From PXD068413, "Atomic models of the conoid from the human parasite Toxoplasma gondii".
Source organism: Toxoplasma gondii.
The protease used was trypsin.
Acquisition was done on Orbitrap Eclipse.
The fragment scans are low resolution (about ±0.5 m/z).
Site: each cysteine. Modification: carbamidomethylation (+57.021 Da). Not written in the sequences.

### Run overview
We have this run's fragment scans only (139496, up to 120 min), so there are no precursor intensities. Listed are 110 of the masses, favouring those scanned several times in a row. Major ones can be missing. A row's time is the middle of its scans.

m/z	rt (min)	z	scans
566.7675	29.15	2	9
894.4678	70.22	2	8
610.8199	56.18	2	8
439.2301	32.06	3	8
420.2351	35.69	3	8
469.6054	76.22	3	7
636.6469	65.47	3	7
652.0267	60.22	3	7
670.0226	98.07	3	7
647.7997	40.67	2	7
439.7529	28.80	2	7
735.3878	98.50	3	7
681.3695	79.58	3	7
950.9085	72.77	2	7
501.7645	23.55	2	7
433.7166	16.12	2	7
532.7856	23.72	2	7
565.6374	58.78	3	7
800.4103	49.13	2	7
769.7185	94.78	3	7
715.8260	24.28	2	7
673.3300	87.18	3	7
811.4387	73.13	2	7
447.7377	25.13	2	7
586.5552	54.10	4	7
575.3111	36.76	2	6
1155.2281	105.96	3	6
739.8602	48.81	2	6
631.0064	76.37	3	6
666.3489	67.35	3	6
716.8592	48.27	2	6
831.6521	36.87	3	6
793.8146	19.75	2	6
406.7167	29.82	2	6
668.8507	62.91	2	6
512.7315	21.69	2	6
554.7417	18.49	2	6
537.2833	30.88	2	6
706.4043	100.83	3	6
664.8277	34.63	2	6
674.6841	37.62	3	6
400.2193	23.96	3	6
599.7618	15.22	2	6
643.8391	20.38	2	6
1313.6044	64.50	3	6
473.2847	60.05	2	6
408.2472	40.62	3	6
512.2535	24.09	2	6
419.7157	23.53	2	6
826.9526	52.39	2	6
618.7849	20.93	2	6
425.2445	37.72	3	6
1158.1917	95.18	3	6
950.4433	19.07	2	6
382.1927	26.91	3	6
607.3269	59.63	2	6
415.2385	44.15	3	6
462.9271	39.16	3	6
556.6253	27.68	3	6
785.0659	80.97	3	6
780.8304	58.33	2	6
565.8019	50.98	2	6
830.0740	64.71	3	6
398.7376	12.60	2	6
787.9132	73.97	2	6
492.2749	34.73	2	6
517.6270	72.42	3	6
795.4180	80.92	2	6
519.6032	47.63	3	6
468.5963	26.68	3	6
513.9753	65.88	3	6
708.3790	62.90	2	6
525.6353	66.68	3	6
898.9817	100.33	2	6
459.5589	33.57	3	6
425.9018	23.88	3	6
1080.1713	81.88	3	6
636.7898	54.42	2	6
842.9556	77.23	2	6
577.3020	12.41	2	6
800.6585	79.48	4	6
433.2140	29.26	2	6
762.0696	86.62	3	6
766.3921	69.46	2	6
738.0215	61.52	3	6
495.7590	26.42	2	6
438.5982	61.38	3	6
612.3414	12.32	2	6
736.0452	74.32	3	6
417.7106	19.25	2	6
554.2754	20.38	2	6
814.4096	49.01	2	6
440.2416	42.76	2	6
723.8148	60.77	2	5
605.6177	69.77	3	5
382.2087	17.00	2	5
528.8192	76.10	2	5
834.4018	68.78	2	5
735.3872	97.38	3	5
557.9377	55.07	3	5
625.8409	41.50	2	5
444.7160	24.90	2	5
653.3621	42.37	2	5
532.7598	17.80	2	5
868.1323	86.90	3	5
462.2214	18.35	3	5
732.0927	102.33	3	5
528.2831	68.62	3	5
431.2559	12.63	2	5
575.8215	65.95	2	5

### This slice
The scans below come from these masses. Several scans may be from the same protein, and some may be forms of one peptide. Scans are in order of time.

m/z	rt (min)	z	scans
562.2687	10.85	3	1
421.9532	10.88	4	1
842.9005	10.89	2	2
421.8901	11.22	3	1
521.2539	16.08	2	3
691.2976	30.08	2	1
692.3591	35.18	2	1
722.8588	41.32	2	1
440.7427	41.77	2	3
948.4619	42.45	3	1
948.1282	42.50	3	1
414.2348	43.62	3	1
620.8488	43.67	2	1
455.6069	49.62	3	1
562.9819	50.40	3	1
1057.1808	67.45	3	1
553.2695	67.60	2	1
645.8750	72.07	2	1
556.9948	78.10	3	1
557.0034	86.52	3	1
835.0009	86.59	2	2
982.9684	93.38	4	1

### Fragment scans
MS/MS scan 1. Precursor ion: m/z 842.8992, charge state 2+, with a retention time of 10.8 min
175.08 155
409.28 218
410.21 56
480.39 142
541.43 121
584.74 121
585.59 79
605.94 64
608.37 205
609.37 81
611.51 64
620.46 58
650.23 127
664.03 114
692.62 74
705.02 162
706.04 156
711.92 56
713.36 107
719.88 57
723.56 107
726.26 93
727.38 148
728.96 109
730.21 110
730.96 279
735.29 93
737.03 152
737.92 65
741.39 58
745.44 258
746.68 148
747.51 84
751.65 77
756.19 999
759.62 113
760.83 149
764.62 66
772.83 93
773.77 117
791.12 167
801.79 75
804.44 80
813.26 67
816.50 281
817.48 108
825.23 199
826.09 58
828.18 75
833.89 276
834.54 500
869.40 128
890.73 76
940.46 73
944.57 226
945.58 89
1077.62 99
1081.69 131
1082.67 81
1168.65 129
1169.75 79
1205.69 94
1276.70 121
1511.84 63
Interpretation: SSPSSASHQAHGAAPHR
Certainty: firm
Fragment ions: 175.08: b2 or y1, 409.28: y3, 410.21: y3+i, 480.39: y4, 541.43: y10^2, 608.37: y6, 609.37: y6+i, 611.51: y12-H2O^2, 620.46: y12^2, 664.03: y13^2, 713.36: a8, 727.38: y7-H2O, 741.39: b8, 745.44: y7, 756.19: y15^2 or b16^2, 816.50: y8, 817.48: y8+i, 833.89: precursor-H2O^2, 869.40: b9, 940.46: b10, 944.57: y9, 945.58: y9+i, 1077.62: b11, 1081.69: y10, 1082.67: y10+i, 1168.65: y11, 1169.75: y11+i, 1205.69: b13, 1276.70: b14

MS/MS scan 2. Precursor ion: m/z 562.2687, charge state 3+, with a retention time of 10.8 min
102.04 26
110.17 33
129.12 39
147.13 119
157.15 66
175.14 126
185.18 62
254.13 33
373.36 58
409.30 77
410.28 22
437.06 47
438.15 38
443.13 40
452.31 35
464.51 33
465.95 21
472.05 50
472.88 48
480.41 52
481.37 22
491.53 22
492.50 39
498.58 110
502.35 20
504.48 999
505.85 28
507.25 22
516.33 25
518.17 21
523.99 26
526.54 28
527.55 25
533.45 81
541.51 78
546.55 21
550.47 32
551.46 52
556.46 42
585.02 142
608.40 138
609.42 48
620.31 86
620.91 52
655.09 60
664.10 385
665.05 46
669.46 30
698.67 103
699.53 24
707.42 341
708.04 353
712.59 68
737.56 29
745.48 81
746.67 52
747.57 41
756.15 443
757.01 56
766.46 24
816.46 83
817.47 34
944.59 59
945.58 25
The same neutral mass as scan 1, at another charge and at about the same time. Shared peaks include that scan's y4, y6, y7, y8, y9, y10^2, y12^2 and y13^2.
Interpretation: SSPSSASHQAHGAAPHR
Certainty: firm
Fragment ions: 110.17: immonium H, 147.13: a2, 175.14: y1 or b2, 254.13: b3-H2O, 409.30: y3, 410.28: y3+i, 480.41: y4, 481.37: y4+i, 504.48: y15^3 or b16^3, 533.45: y16^3 or y5-H2O, 541.51: y10^2, 551.46: y5, 585.02: y11^2, 608.40: y6, 609.42: y6+i, 620.31: y12^2, 664.10: y13^2, 698.67: y14-H2O^2, 707.42: y14^2, 745.48: y7, 756.15: y15^2 or b16^2, 816.46: y8, 817.47: y8+i, 944.59: y9, 945.58: y9+i

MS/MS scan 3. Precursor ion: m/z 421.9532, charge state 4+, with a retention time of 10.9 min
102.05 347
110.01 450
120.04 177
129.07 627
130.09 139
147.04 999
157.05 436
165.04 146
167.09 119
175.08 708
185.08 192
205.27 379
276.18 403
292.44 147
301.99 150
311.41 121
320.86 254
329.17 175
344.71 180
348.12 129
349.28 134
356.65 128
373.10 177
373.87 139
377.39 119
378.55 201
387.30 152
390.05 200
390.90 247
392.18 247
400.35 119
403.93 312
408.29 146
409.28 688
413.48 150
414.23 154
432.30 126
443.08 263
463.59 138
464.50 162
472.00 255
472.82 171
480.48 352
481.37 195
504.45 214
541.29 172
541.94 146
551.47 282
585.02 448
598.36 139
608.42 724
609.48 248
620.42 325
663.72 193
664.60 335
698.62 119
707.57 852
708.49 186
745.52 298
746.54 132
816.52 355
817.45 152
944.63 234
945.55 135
Same neutral mass as scan 1, at another charge and at about the same time. The peaks in common include that scan's y3, y4, y6, y7, y8, y9, y10^2 and y12^2.
Interpretation: SSPSSASHQAHGAAPHR
Certainty: firm
Fragment ions: 110.01: immonium H, 147.04: a2, 175.08: y1 or b2, 205.27: y3^2, 276.18: y5^2, 409.28: y3, 414.23: y12^3, 480.48: y4, 504.45: y15^3 or b16^3, 541.29: y10^2, 551.47: y5, 585.02: y11^2, 608.42: y6, 609.48: y6+i, 620.42: y12^2, 707.57: y14^2, 745.52: y7, 746.54: y7+i, 816.52: y8, 817.45: y8+i, 944.63: y9, 945.55: y9+i

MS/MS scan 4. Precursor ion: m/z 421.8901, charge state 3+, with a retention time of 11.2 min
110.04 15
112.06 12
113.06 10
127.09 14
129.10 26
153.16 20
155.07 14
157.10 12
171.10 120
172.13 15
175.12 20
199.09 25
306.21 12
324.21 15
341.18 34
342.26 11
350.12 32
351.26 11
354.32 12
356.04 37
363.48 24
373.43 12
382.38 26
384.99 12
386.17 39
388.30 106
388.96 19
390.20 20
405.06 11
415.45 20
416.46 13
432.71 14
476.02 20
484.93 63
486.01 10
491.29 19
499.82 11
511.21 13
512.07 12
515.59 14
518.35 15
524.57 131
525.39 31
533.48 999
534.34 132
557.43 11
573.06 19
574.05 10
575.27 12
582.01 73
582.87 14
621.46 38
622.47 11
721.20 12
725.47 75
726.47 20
Interpretation: TPPSRPHTSAGR
Certainty: firm
Fragment ions: 171.10: a2, 199.09: b2, 356.04: y10^3, 363.48: y7^2, 388.30: y11^3, 484.93: y9^2, 524.57: y10-H2O^2, 533.48: y10^2, 582.01: y11^2, 725.47: y7, 726.47: y7+i

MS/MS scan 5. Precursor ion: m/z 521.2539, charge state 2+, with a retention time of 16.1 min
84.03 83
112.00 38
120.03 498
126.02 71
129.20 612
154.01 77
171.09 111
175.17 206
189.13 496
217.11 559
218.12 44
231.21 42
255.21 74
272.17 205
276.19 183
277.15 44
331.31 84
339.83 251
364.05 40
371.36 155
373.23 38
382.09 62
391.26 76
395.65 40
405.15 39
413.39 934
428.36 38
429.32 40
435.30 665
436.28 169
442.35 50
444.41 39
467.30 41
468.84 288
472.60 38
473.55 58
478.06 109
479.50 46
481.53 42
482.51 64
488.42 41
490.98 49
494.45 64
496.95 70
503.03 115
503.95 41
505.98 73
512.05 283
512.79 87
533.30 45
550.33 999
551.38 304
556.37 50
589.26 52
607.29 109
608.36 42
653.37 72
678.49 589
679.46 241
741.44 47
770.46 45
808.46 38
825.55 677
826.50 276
Interpretation: SEFKDYPR
Certainty: firm
Fragment ions: 120.03: immonium F, 175.17: y1, 189.13: a2, 217.11: b2, 255.21: y2-NH3, 272.17: y2, 339.83: y5^2, 413.39: y6^2, 435.30: y3, 436.28: y3+i, 468.84: y7-H2O^2, 478.06: y7^2, 512.05: precursor-H2O^2, 533.30: y4-NH3, 550.33: y4, 551.38: y4+i, 589.26: b5-H2O, 607.29: b5, 608.36: b5+i, 678.49: y5, 679.46: y5+i, 770.46: b6, 808.46: y6-NH3, 825.55: y6, 826.50: y6+i

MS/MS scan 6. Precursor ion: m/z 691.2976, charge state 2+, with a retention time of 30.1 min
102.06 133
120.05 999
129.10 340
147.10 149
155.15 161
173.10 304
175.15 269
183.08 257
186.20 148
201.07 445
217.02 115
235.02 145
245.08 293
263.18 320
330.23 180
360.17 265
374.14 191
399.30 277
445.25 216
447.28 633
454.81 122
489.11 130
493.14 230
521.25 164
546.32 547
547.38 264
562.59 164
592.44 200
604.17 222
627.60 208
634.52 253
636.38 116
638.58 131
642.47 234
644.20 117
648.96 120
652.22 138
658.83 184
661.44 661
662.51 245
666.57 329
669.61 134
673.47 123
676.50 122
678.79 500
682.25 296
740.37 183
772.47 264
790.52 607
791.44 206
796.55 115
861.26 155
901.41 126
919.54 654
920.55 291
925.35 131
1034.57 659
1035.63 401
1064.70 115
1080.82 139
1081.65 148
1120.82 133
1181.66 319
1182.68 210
Interpretation: EAFDEEDVSGQR
Certainty: firm
Fragment ions: 102.06: a1, 120.05: immonium F, 173.10: a2, 175.15: y1, 183.08: b2-H2O, 201.07: b2, 330.23: b3-H2O, 360.17: y3, 445.25: b4-H2O, 447.28: y4, 546.32: y5, 547.38: y5+i, 592.44: b5, 661.44: y6, 662.51: y6+i, 682.25: precursor-H2O^2, 772.47: y7-H2O, 790.52: y7, 791.44: y7+i, 901.41: y8-H2O, 919.54: y8, 920.55: y8+i, 1034.57: y9, 1035.63: y9+i, 1181.66: y10, 1182.68: y10+i

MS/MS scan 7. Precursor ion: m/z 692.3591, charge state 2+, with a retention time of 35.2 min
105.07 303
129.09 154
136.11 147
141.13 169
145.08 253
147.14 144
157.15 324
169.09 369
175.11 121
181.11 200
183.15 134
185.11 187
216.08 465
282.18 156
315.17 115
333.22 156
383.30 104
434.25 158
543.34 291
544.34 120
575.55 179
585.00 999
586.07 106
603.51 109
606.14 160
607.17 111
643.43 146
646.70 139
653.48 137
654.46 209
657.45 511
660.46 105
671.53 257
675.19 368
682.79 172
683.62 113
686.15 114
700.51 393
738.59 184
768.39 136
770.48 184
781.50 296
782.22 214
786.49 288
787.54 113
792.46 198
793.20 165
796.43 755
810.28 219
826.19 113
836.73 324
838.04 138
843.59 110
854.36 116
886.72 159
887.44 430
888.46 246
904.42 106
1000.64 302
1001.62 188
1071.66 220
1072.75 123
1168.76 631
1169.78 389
Interpretation: SQPALTDQPLGEK
Certainty: firm
Fragment ions: 129.09: y1-H2O, 147.14: y1, 216.08: b2, 315.17: y3-H2O, 333.22: y3, 543.34: y5, 544.34: y5+i, 585.00: y11^2, 653.48: y6-H2O, 654.46: y6-NH3, 671.53: y6, 768.39: y7-H2O, 786.49: y7, 787.54: y7+i, 887.44: y8, 888.46: y8+i, 1000.64: y9, 1001.62: y9+i, 1071.66: y10, 1072.75: y10+i, 1168.76: y11, 1169.78: y11+i

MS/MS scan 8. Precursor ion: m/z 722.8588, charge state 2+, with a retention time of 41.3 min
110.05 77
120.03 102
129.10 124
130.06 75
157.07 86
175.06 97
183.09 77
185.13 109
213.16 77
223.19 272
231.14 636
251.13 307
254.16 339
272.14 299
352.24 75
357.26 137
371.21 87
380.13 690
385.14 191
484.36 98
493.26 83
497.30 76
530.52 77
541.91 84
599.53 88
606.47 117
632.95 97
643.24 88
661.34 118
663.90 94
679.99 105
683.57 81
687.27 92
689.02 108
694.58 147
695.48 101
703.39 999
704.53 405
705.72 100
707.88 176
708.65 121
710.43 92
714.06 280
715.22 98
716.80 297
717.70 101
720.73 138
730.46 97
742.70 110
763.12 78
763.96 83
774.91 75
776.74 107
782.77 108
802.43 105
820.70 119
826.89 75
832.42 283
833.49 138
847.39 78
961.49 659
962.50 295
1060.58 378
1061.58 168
Interpretation: LSALVEEPPCSSR
Certainty: firm
Fragment ions: 157.07: y1-H2O, 175.06: y1, 183.09: b2-H2O, 254.16: b3-H2O, 272.14: b3, 352.24: y6^2, 357.26: a4, 484.36: b5, 606.47: y5, 703.39: y6, 704.53: y6+i, 714.06: precursor-H2O^2, 832.42: y7, 833.49: y7+i, 961.49: y8, 962.50: y8+i, 1060.58: y9, 1061.58: y9+i

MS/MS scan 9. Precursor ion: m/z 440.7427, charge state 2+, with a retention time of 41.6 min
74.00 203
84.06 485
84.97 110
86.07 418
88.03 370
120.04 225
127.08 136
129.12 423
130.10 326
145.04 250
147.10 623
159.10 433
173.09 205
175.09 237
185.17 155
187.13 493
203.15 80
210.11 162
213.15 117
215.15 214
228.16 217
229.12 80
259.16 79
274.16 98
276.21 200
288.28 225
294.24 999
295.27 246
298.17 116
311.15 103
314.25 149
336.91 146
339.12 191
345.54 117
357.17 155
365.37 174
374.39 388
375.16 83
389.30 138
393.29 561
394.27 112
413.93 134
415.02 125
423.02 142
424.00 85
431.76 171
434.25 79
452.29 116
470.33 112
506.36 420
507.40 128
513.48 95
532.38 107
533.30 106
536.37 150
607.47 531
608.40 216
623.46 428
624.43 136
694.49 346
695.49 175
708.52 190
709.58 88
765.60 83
Interpretation: DGTTLVFK
Certainty: firm
Fragment ions: 86.07: immonium L/I, 88.03: a1, 120.04: immonium F, 129.12: y1-H2O, 145.04: a2, 147.10: y1, 173.09: b2, 274.16: b3, 276.21: y2-H2O, 294.24: y2, 357.17: b4-H2O, 393.29: y3, 394.27: y3+i, 431.76: precursor-H2O^2, 470.33: b5-H2O, 506.36: y4, 507.40: y4+i, 607.47: y5, 608.40: y5+i, 708.52: y6, 709.58: y6+i, 765.60: y7

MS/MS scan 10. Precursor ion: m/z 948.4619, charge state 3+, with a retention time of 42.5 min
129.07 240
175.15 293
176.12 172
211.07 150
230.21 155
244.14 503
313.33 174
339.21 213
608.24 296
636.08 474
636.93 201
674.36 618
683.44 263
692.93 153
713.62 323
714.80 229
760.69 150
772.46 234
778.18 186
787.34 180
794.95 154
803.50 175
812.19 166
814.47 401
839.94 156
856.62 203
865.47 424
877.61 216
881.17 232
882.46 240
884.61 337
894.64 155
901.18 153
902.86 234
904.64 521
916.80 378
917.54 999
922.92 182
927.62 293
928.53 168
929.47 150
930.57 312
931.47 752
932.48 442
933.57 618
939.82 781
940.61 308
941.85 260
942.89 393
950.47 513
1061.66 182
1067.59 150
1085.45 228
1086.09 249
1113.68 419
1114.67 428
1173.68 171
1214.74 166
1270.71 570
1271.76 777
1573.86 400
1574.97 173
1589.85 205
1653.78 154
Interpretation: ATGALREDIGETQTEPLKEEPSEEGR as its M+1 isotope
Certainty: firm
Fragment ions: 175.15: y1, 230.21: b3, 636.08: y11^2, 674.36: y6, 713.62: b14-H2O^2, 778.18: b15-H2O^2, 787.34: b15^2, 803.50: y7, 814.47: b8, 856.62: y15-H2O^2, 865.47: y15^2, 927.62: b9, 928.53: b9+i, 932.48: y8, 1085.45: b20^2, 1113.68: b11, 1173.68: y10, 1214.74: b12, 1270.71: y11, 1271.76: y22^2

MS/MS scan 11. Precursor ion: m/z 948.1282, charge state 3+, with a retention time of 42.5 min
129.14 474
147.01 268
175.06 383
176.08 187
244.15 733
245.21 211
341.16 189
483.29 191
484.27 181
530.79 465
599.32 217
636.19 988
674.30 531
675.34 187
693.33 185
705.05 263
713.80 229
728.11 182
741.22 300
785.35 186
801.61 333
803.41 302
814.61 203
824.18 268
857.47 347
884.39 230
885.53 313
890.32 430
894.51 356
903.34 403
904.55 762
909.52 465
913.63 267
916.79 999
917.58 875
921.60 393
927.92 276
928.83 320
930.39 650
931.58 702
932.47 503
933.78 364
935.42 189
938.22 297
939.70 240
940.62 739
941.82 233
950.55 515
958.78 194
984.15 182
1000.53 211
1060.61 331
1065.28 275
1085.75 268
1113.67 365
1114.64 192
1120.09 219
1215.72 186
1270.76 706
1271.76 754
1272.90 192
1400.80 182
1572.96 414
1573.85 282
Interpretation: ATGALREDIGETQTEPLKEEPSEEGR
Certainty: good
Fragment ions: 175.06: y1, 530.79: y9^2, 636.19: y11^2, 674.30: y6, 675.34: y6+i, 713.80: b14-H2O^2 or b14-NH3^2, 785.35: y7-H2O or b22^3, 803.41: y7, 814.61: b8, 890.32: b25^3, 909.52: b9-H2O, 930.39: y16^2, 958.78: y17^2, 1060.61: y9, 1113.67: b11, 1114.64: b11+i, 1270.76: y11, 1271.76: y22^2, 1572.96: b15, 1573.85: b15+i

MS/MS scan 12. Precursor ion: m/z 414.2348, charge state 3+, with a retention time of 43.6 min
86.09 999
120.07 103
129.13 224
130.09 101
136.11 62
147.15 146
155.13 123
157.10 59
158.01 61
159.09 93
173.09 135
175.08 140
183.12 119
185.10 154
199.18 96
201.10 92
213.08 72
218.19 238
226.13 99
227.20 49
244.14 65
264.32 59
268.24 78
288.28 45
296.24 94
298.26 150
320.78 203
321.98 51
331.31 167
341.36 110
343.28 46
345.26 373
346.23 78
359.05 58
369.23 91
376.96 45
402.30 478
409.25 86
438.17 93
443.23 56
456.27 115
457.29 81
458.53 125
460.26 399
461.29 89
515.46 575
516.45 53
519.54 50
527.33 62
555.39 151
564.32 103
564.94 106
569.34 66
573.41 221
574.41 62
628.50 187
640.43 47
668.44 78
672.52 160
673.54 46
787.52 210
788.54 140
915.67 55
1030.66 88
Interpretation: LPDKDVIDGIR
Certainty: firm
Fragment ions: 86.09: immonium L/I, 157.10: y1-H2O, 175.08: y1, 183.12: a2, 288.28: y2, 298.26: a3, 345.26: y3, 443.23: y4-NH3, 458.53: y8^2, 460.26: y4, 461.29: y4+i, 515.46: y9^2, 555.39: y5-H2O or y10-H2O^2, 564.32: y10^2, 569.34: b5, 573.41: y5, 574.41: y5+i, 668.44: b6, 672.52: y6, 673.54: y6+i, 787.52: y7, 915.67: y8, 1030.66: y9

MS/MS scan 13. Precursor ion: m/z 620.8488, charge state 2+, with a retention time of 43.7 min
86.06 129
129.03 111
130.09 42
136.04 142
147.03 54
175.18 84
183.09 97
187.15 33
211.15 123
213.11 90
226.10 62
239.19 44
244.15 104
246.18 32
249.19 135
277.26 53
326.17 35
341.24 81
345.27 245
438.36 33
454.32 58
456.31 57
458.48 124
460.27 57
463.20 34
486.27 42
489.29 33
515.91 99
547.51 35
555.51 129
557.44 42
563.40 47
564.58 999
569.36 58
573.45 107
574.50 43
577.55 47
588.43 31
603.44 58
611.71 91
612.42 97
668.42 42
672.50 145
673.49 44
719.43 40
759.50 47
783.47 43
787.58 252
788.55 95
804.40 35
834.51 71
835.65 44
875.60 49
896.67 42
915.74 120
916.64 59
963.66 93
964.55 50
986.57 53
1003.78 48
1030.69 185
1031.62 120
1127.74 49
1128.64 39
Same neutral mass as scan 12, at another charge and at about the same time. Recurring here: scan 12's y5, y6, y7, y8, y8^2, y9, y9^2 and y10^2.
Interpretation: LPDKDVIDGIR
Certainty: firm
Fragment ions: 175.18: y1, 211.15: b2, 326.17: b3, 345.27: y3, 454.32: b4, 458.48: y8^2, 460.27: y4, 515.91: y9^2, 555.51: y10-H2O^2 or y5-H2O, 564.58: y10^2, 569.36: b5, 573.45: y5, 574.50: y5+i, 611.71: precursor-H2O^2, 668.42: b6, 672.50: y6, 673.49: y6+i, 787.58: y7, 788.55: y7+i, 896.67: b8, 915.74: y8, 916.64: y8+i, 1030.69: y9, 1031.62: y9+i, 1127.74: y10, 1128.64: y10+i

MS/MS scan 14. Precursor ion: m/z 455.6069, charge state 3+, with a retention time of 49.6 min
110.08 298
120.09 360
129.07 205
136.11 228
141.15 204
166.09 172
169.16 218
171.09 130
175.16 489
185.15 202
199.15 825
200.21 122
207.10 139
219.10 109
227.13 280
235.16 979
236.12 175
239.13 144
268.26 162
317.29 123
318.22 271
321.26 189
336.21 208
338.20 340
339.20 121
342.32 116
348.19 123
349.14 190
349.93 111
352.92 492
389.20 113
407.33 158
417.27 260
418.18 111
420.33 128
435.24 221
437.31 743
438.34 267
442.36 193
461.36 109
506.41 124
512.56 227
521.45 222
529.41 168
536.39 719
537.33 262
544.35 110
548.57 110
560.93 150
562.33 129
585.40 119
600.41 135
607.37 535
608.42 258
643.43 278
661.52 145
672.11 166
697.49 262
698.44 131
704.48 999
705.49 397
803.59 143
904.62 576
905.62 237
Interpretation: LLPHTVPAVVYR
Certainty: firm
Fragment ions: 110.08: immonium H, 136.11: immonium Y, 175.16: y1, 199.15: a2, 227.13: b2, 338.20: y2, 352.92: y6^2, 437.31: y3, 438.34: y3+i, 461.36: b4, 521.45: y9^2, 536.39: y4, 537.33: y4+i, 544.35: b5-H2O, 562.33: b5, 607.37: y5, 608.42: y5+i, 643.43: b6-H2O, 661.52: b6, 704.48: y6, 705.49: y6+i, 803.59: y7, 904.62: y8, 905.62: y8+i

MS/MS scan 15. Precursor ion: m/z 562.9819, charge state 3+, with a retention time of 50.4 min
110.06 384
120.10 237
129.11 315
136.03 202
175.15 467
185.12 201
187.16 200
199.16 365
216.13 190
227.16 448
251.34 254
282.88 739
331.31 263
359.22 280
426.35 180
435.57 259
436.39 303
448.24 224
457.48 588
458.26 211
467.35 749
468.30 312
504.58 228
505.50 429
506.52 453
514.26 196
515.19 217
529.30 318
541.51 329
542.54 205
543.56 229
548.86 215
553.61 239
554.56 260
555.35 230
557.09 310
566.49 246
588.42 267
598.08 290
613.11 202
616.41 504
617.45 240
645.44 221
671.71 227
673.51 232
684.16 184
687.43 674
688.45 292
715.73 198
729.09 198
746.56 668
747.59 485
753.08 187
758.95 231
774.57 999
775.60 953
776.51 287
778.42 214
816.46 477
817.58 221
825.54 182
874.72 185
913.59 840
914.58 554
Interpretation: RPNVPPLPEASGLPSR
Certainty: firm
Fragment ions: 129.11: a1, 175.15: y1, 282.88: b5^2, 331.31: b6^2, 359.22: y3, 436.39: b8^2, 457.48: y9^2, 467.35: b4, 468.30: b4+i, 529.30: y5, 557.09: precursor-H2O^3, 616.41: y6, 617.45: y6+i, 687.43: y7, 688.45: y7+i, 774.57: b7, 816.46: y8, 817.58: y8+i, 913.59: y9, 914.58: y9+i

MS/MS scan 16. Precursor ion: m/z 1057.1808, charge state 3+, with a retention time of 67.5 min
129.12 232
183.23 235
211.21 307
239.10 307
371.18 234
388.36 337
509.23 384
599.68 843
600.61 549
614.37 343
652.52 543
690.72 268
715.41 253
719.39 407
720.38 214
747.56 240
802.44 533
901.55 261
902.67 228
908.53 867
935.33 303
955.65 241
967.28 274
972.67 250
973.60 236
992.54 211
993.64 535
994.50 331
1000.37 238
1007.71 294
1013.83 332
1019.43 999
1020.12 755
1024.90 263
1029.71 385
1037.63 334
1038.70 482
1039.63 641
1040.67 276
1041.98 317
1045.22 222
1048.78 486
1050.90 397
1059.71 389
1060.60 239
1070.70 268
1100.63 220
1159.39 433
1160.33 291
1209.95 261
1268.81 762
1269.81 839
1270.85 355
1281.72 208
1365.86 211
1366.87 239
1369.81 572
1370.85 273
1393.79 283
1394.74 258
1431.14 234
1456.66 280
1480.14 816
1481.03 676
Interpretation: LPPWQETPFSPGKGDTQDSAQVSTPSGTPR as its M+1 isotope
Certainty: good
Fragment ions: 183.23: a2, 211.21: b2, 614.37: y6, 715.41: y7, 802.44: y8, 901.55: y9, 993.64: y20^2, 1019.43: y29^3, 1029.71: y10, 1050.90: precursor-H2O^3, 1070.70: b20^2, 1100.63: y11, 1159.39: y23^2, 1209.95: y24^2, 1431.14: y27^2, 1480.14: y28^2

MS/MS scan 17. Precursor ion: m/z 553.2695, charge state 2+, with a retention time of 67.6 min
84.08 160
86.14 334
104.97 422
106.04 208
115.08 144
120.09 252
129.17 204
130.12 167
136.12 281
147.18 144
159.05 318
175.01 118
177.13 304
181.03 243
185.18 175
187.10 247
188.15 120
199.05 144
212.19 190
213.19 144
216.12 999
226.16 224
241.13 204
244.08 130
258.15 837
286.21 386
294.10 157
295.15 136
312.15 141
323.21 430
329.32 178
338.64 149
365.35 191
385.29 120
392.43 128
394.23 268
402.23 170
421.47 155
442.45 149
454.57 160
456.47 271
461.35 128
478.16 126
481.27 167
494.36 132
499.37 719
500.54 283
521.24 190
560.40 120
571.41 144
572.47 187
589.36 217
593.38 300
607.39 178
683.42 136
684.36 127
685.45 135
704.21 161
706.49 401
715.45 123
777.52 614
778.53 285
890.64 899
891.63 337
Interpretation: WVFSSPPQAS
Certainty: firm
Fragment ions: 120.09: immonium F, 177.13: y2, 258.15: a2, 286.21: b2, 385.29: y4-NH3, 402.23: y4, 481.27: y5-H2O, 499.37: y5, 500.54: y5+i, 589.36: b5-H2O, 607.39: b5, 704.21: b6

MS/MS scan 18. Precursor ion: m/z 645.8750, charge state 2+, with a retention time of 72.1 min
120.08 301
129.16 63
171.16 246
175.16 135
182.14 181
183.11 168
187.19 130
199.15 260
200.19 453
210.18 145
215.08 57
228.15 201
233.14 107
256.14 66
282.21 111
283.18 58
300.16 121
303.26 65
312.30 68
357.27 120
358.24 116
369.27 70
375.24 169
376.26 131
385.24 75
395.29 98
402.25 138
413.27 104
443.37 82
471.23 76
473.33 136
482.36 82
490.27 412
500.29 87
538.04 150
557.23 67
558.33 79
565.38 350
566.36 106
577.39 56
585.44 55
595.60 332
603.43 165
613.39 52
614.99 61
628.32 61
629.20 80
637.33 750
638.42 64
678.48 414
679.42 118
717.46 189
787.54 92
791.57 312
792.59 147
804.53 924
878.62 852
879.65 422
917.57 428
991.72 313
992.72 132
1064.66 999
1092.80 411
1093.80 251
Interpretation: TPTLSLLYVQR
Certainty: firm
Fragment ions: 171.16: a2, 175.16: y1, 182.14: b2-NH3, 199.15: b2, 282.21: b3-H2O, 300.16: b3, 303.26: y2, 395.29: b4-H2O, 402.25: y3, 413.27: b4, 482.36: b5-H2O, 500.29: b5, 538.04: y9-H2O^2, 565.38: y4, 566.36: y4+i, 585.44: a6, 595.60: y10^2, 613.39: b6, 637.33: precursor-H2O^2, 678.48: y5, 679.42: y5+i, 791.57: y6, 792.59: y6+i, 878.62: y7, 879.65: y7+i, 991.72: y8, 992.72: y8+i, 1092.80: y9, 1093.80: y9+i

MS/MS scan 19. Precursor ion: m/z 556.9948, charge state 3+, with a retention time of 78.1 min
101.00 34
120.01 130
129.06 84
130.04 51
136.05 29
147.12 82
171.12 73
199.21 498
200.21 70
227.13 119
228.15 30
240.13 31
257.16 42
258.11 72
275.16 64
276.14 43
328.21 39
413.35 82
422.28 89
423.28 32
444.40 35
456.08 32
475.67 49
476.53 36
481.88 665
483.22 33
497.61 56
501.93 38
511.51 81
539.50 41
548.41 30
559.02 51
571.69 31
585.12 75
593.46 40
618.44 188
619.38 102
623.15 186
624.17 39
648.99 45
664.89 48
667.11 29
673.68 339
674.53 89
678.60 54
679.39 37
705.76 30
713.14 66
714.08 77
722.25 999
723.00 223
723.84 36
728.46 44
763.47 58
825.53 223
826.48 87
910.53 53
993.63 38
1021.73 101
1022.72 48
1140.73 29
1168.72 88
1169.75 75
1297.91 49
Interpretation: LLPTEILRDPVFQK
Certainty: firm
Fragment ions: 120.01: immonium F, 129.06: y1-H2O, 147.12: y1, 199.21: a2, 227.13: b2, 257.16: y2-H2O, 258.11: y2-NH3, 275.16: y2, 422.28: y3, 423.28: y3+i, 481.88: y12^3, 501.93: y8^2, 618.44: y5, 623.15: y10^2, 673.68: y11^2, 722.25: y12^2

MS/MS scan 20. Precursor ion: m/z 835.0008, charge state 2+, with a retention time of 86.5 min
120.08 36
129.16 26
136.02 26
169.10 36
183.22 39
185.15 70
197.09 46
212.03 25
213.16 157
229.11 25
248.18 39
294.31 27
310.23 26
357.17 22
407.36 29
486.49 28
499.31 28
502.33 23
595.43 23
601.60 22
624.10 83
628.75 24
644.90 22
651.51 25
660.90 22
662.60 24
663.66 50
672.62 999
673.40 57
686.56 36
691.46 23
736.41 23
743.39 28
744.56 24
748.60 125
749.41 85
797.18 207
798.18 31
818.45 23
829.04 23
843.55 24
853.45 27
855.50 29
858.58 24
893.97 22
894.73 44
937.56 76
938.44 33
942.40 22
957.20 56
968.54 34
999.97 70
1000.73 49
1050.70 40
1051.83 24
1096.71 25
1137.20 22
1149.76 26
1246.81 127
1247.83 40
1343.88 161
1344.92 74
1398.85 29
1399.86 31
Interpretation: IVLPPVITSPYLQTK
Certainty: firm
Fragment ions: 129.16: y1-H2O, 136.02: immonium Y, 185.15: a2, 213.16: b2, 248.18: y2, 502.33: b5-H2O, 601.60: b6-H2O, 624.10: y11^2, 672.62: y12^2, 818.45: y7-H2O, 937.56: y8, 938.44: y8+i, 1050.70: y9, 1051.83: y9+i, 1149.76: y10, 1246.81: y11, 1247.83: y11+i, 1343.88: y12, 1344.92: y12+i

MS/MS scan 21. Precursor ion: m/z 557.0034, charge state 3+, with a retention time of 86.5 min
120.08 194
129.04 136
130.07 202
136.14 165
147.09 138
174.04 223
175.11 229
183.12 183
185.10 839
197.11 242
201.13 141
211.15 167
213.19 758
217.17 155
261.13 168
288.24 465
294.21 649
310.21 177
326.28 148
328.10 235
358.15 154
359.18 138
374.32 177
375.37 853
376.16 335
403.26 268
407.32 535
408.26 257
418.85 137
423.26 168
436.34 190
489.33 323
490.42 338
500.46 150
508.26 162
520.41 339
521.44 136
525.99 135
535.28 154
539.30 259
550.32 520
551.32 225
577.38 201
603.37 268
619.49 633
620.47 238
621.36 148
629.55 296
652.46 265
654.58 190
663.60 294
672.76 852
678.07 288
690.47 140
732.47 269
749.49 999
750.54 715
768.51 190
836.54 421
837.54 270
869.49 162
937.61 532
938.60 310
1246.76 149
Same neutral mass as scan 20, at another charge and at about the same time. Shared peaks include that scan's b2, y8, y11 and y12^2.
Interpretation: IVLPPVITSPYLQTK
Certainty: firm
Fragment ions: 136.14: immonium Y, 147.09: y1, 185.10: a2, 213.19: b2, 326.28: b3, 375.37: y6^2, 418.85: y7^2, 423.26: b4, 489.33: y4, 500.46: b10-H2O^2, 520.41: b5, 521.44: b5+i, 525.99: y9^2, 619.49: b6, 620.47: b6+i, 652.46: y5, 663.60: y12-H2O^2, 672.76: y12^2, 732.47: b7 or y6-NH3, 749.49: y6, 836.54: y7, 837.54: y7+i, 937.61: y8, 938.60: y8+i, 1246.76: y11

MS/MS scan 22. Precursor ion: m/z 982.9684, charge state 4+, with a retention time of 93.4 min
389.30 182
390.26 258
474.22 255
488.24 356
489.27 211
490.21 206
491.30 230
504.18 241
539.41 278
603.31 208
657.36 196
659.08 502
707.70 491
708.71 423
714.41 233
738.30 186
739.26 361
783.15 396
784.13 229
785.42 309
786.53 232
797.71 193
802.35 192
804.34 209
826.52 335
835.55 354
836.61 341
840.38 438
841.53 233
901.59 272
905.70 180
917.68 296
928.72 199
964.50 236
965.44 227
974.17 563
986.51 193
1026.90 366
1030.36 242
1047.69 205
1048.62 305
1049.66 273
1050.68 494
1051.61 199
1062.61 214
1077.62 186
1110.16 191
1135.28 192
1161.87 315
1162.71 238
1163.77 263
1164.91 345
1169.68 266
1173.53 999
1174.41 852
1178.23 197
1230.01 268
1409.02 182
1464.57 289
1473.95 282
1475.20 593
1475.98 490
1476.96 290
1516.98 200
Interpretation: AAM[Oxidation]DVVSGGSLCFCLPVDSDGAVQQTAVLEPHLPESR
Certainty: good
Fragment ions: 488.24: y4, 504.18: b5, 539.41: y9^2, 603.31: b6, 738.30: y6, 739.26: y13^2, 804.34: b9, 835.55: y7, 964.50: y8, 974.17: y18^2, 986.51: b11-H2O, 1077.62: y9, 1173.53: y22^2, 1230.01: y23^2

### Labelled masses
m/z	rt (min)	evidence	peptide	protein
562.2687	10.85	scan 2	SSPSSASHQAHGAAPHR	Polo kinase (S8F7N5)
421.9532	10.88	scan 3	SSPSSASHQAHGAAPHR	Polo kinase (S8F7N5)
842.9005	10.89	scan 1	SSPSSASHQAHGAAPHR	Polo kinase (S8F7N5)
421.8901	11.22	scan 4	TPPSRPHTSAGR	Transmembrane protein (S8FF48)
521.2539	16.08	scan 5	SEFKDYPR	Enoyl-CoA reductase (H2D5N5)
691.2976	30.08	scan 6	EAFDEEDVSGQR	Transmembrane protein (S8FF48)
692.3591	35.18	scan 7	SQPALTDQPLGEK	Transmembrane protein (S8FF48)
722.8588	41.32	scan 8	LSALVEEPPCSSR	Transmembrane protein (S8FF48)
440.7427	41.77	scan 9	DGTTLVFK	Enoyl-CoA reductase (H2D5N5)
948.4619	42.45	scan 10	ATGALREDIGETQTEPLKEEPSEEGR as its M+1 isotope	Transmembrane protein (S8FF48)
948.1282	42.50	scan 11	ATGALREDIGETQTEPLKEEPSEEGR	Transmembrane protein (S8FF48)
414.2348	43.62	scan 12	LPDKDVIDGIR	Transmembrane protein (S8GKD0)
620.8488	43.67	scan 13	LPDKDVIDGIR	Transmembrane protein (S8GKD0)
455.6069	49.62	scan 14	LLPHTVPAVVYR	Polo kinase (S8F7N5)
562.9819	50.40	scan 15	RPNVPPLPEASGLPSR	Polo kinase (S8F7N5)
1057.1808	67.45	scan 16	LPPWQETPFSPGKGDTQDSAQVSTPSGTPR as its M+1 isotope	Polo kinase (S8F7N5)
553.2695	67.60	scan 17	WVFSSPPQAS	Transmembrane protein (S8GKD0)
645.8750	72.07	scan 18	TPTLSLLYVQR	Transmembrane protein (S8GKD0)
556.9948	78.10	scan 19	LLPTEILRDPVFQK	Polo kinase (S8F7N5)
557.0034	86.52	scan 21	IVLPPVITSPYLQTK	Polo kinase (S8F7N5)
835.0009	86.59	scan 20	IVLPPVITSPYLQTK	Polo kinase (S8F7N5)
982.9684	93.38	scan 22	AAM[Oxidation]DVVSGGSLCFCLPVDSDGAVQQTAVLEPHLPESR	Transmembrane protein (S8GKD0)

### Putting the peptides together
- Scans 1, 2, 3, 14, 15, 16, 19, 20 and 21: 6 peptides of Polo kinase (TGME49_252500, S8F7N5). These scans cover residues 100-145, 216-232, 414-425, 613-627 and 672-685 of its 697 residues.
- Scans 4, 6, 7, 8, 10 and 11: 5 peptides of Transmembrane protein (TGME49_207920, S8FF48). These scans cover residues 150-175, 179-190, 432-443, 465-477 and 709-721 of its 726 residues.
- Scans 5 and 9: 2 peptides of Enoyl-CoA reductase (H2D5N5). These scans cover residues 67-74 and 281-288 of its 298 residues.
- Scans 12, 13, 17, 18 and 22: 4 peptides of Transmembrane protein (TGME49_230910, S8GKD0). These scans cover residues 250-286, 290-300, 350-360 and 444-453 of its 453 residues.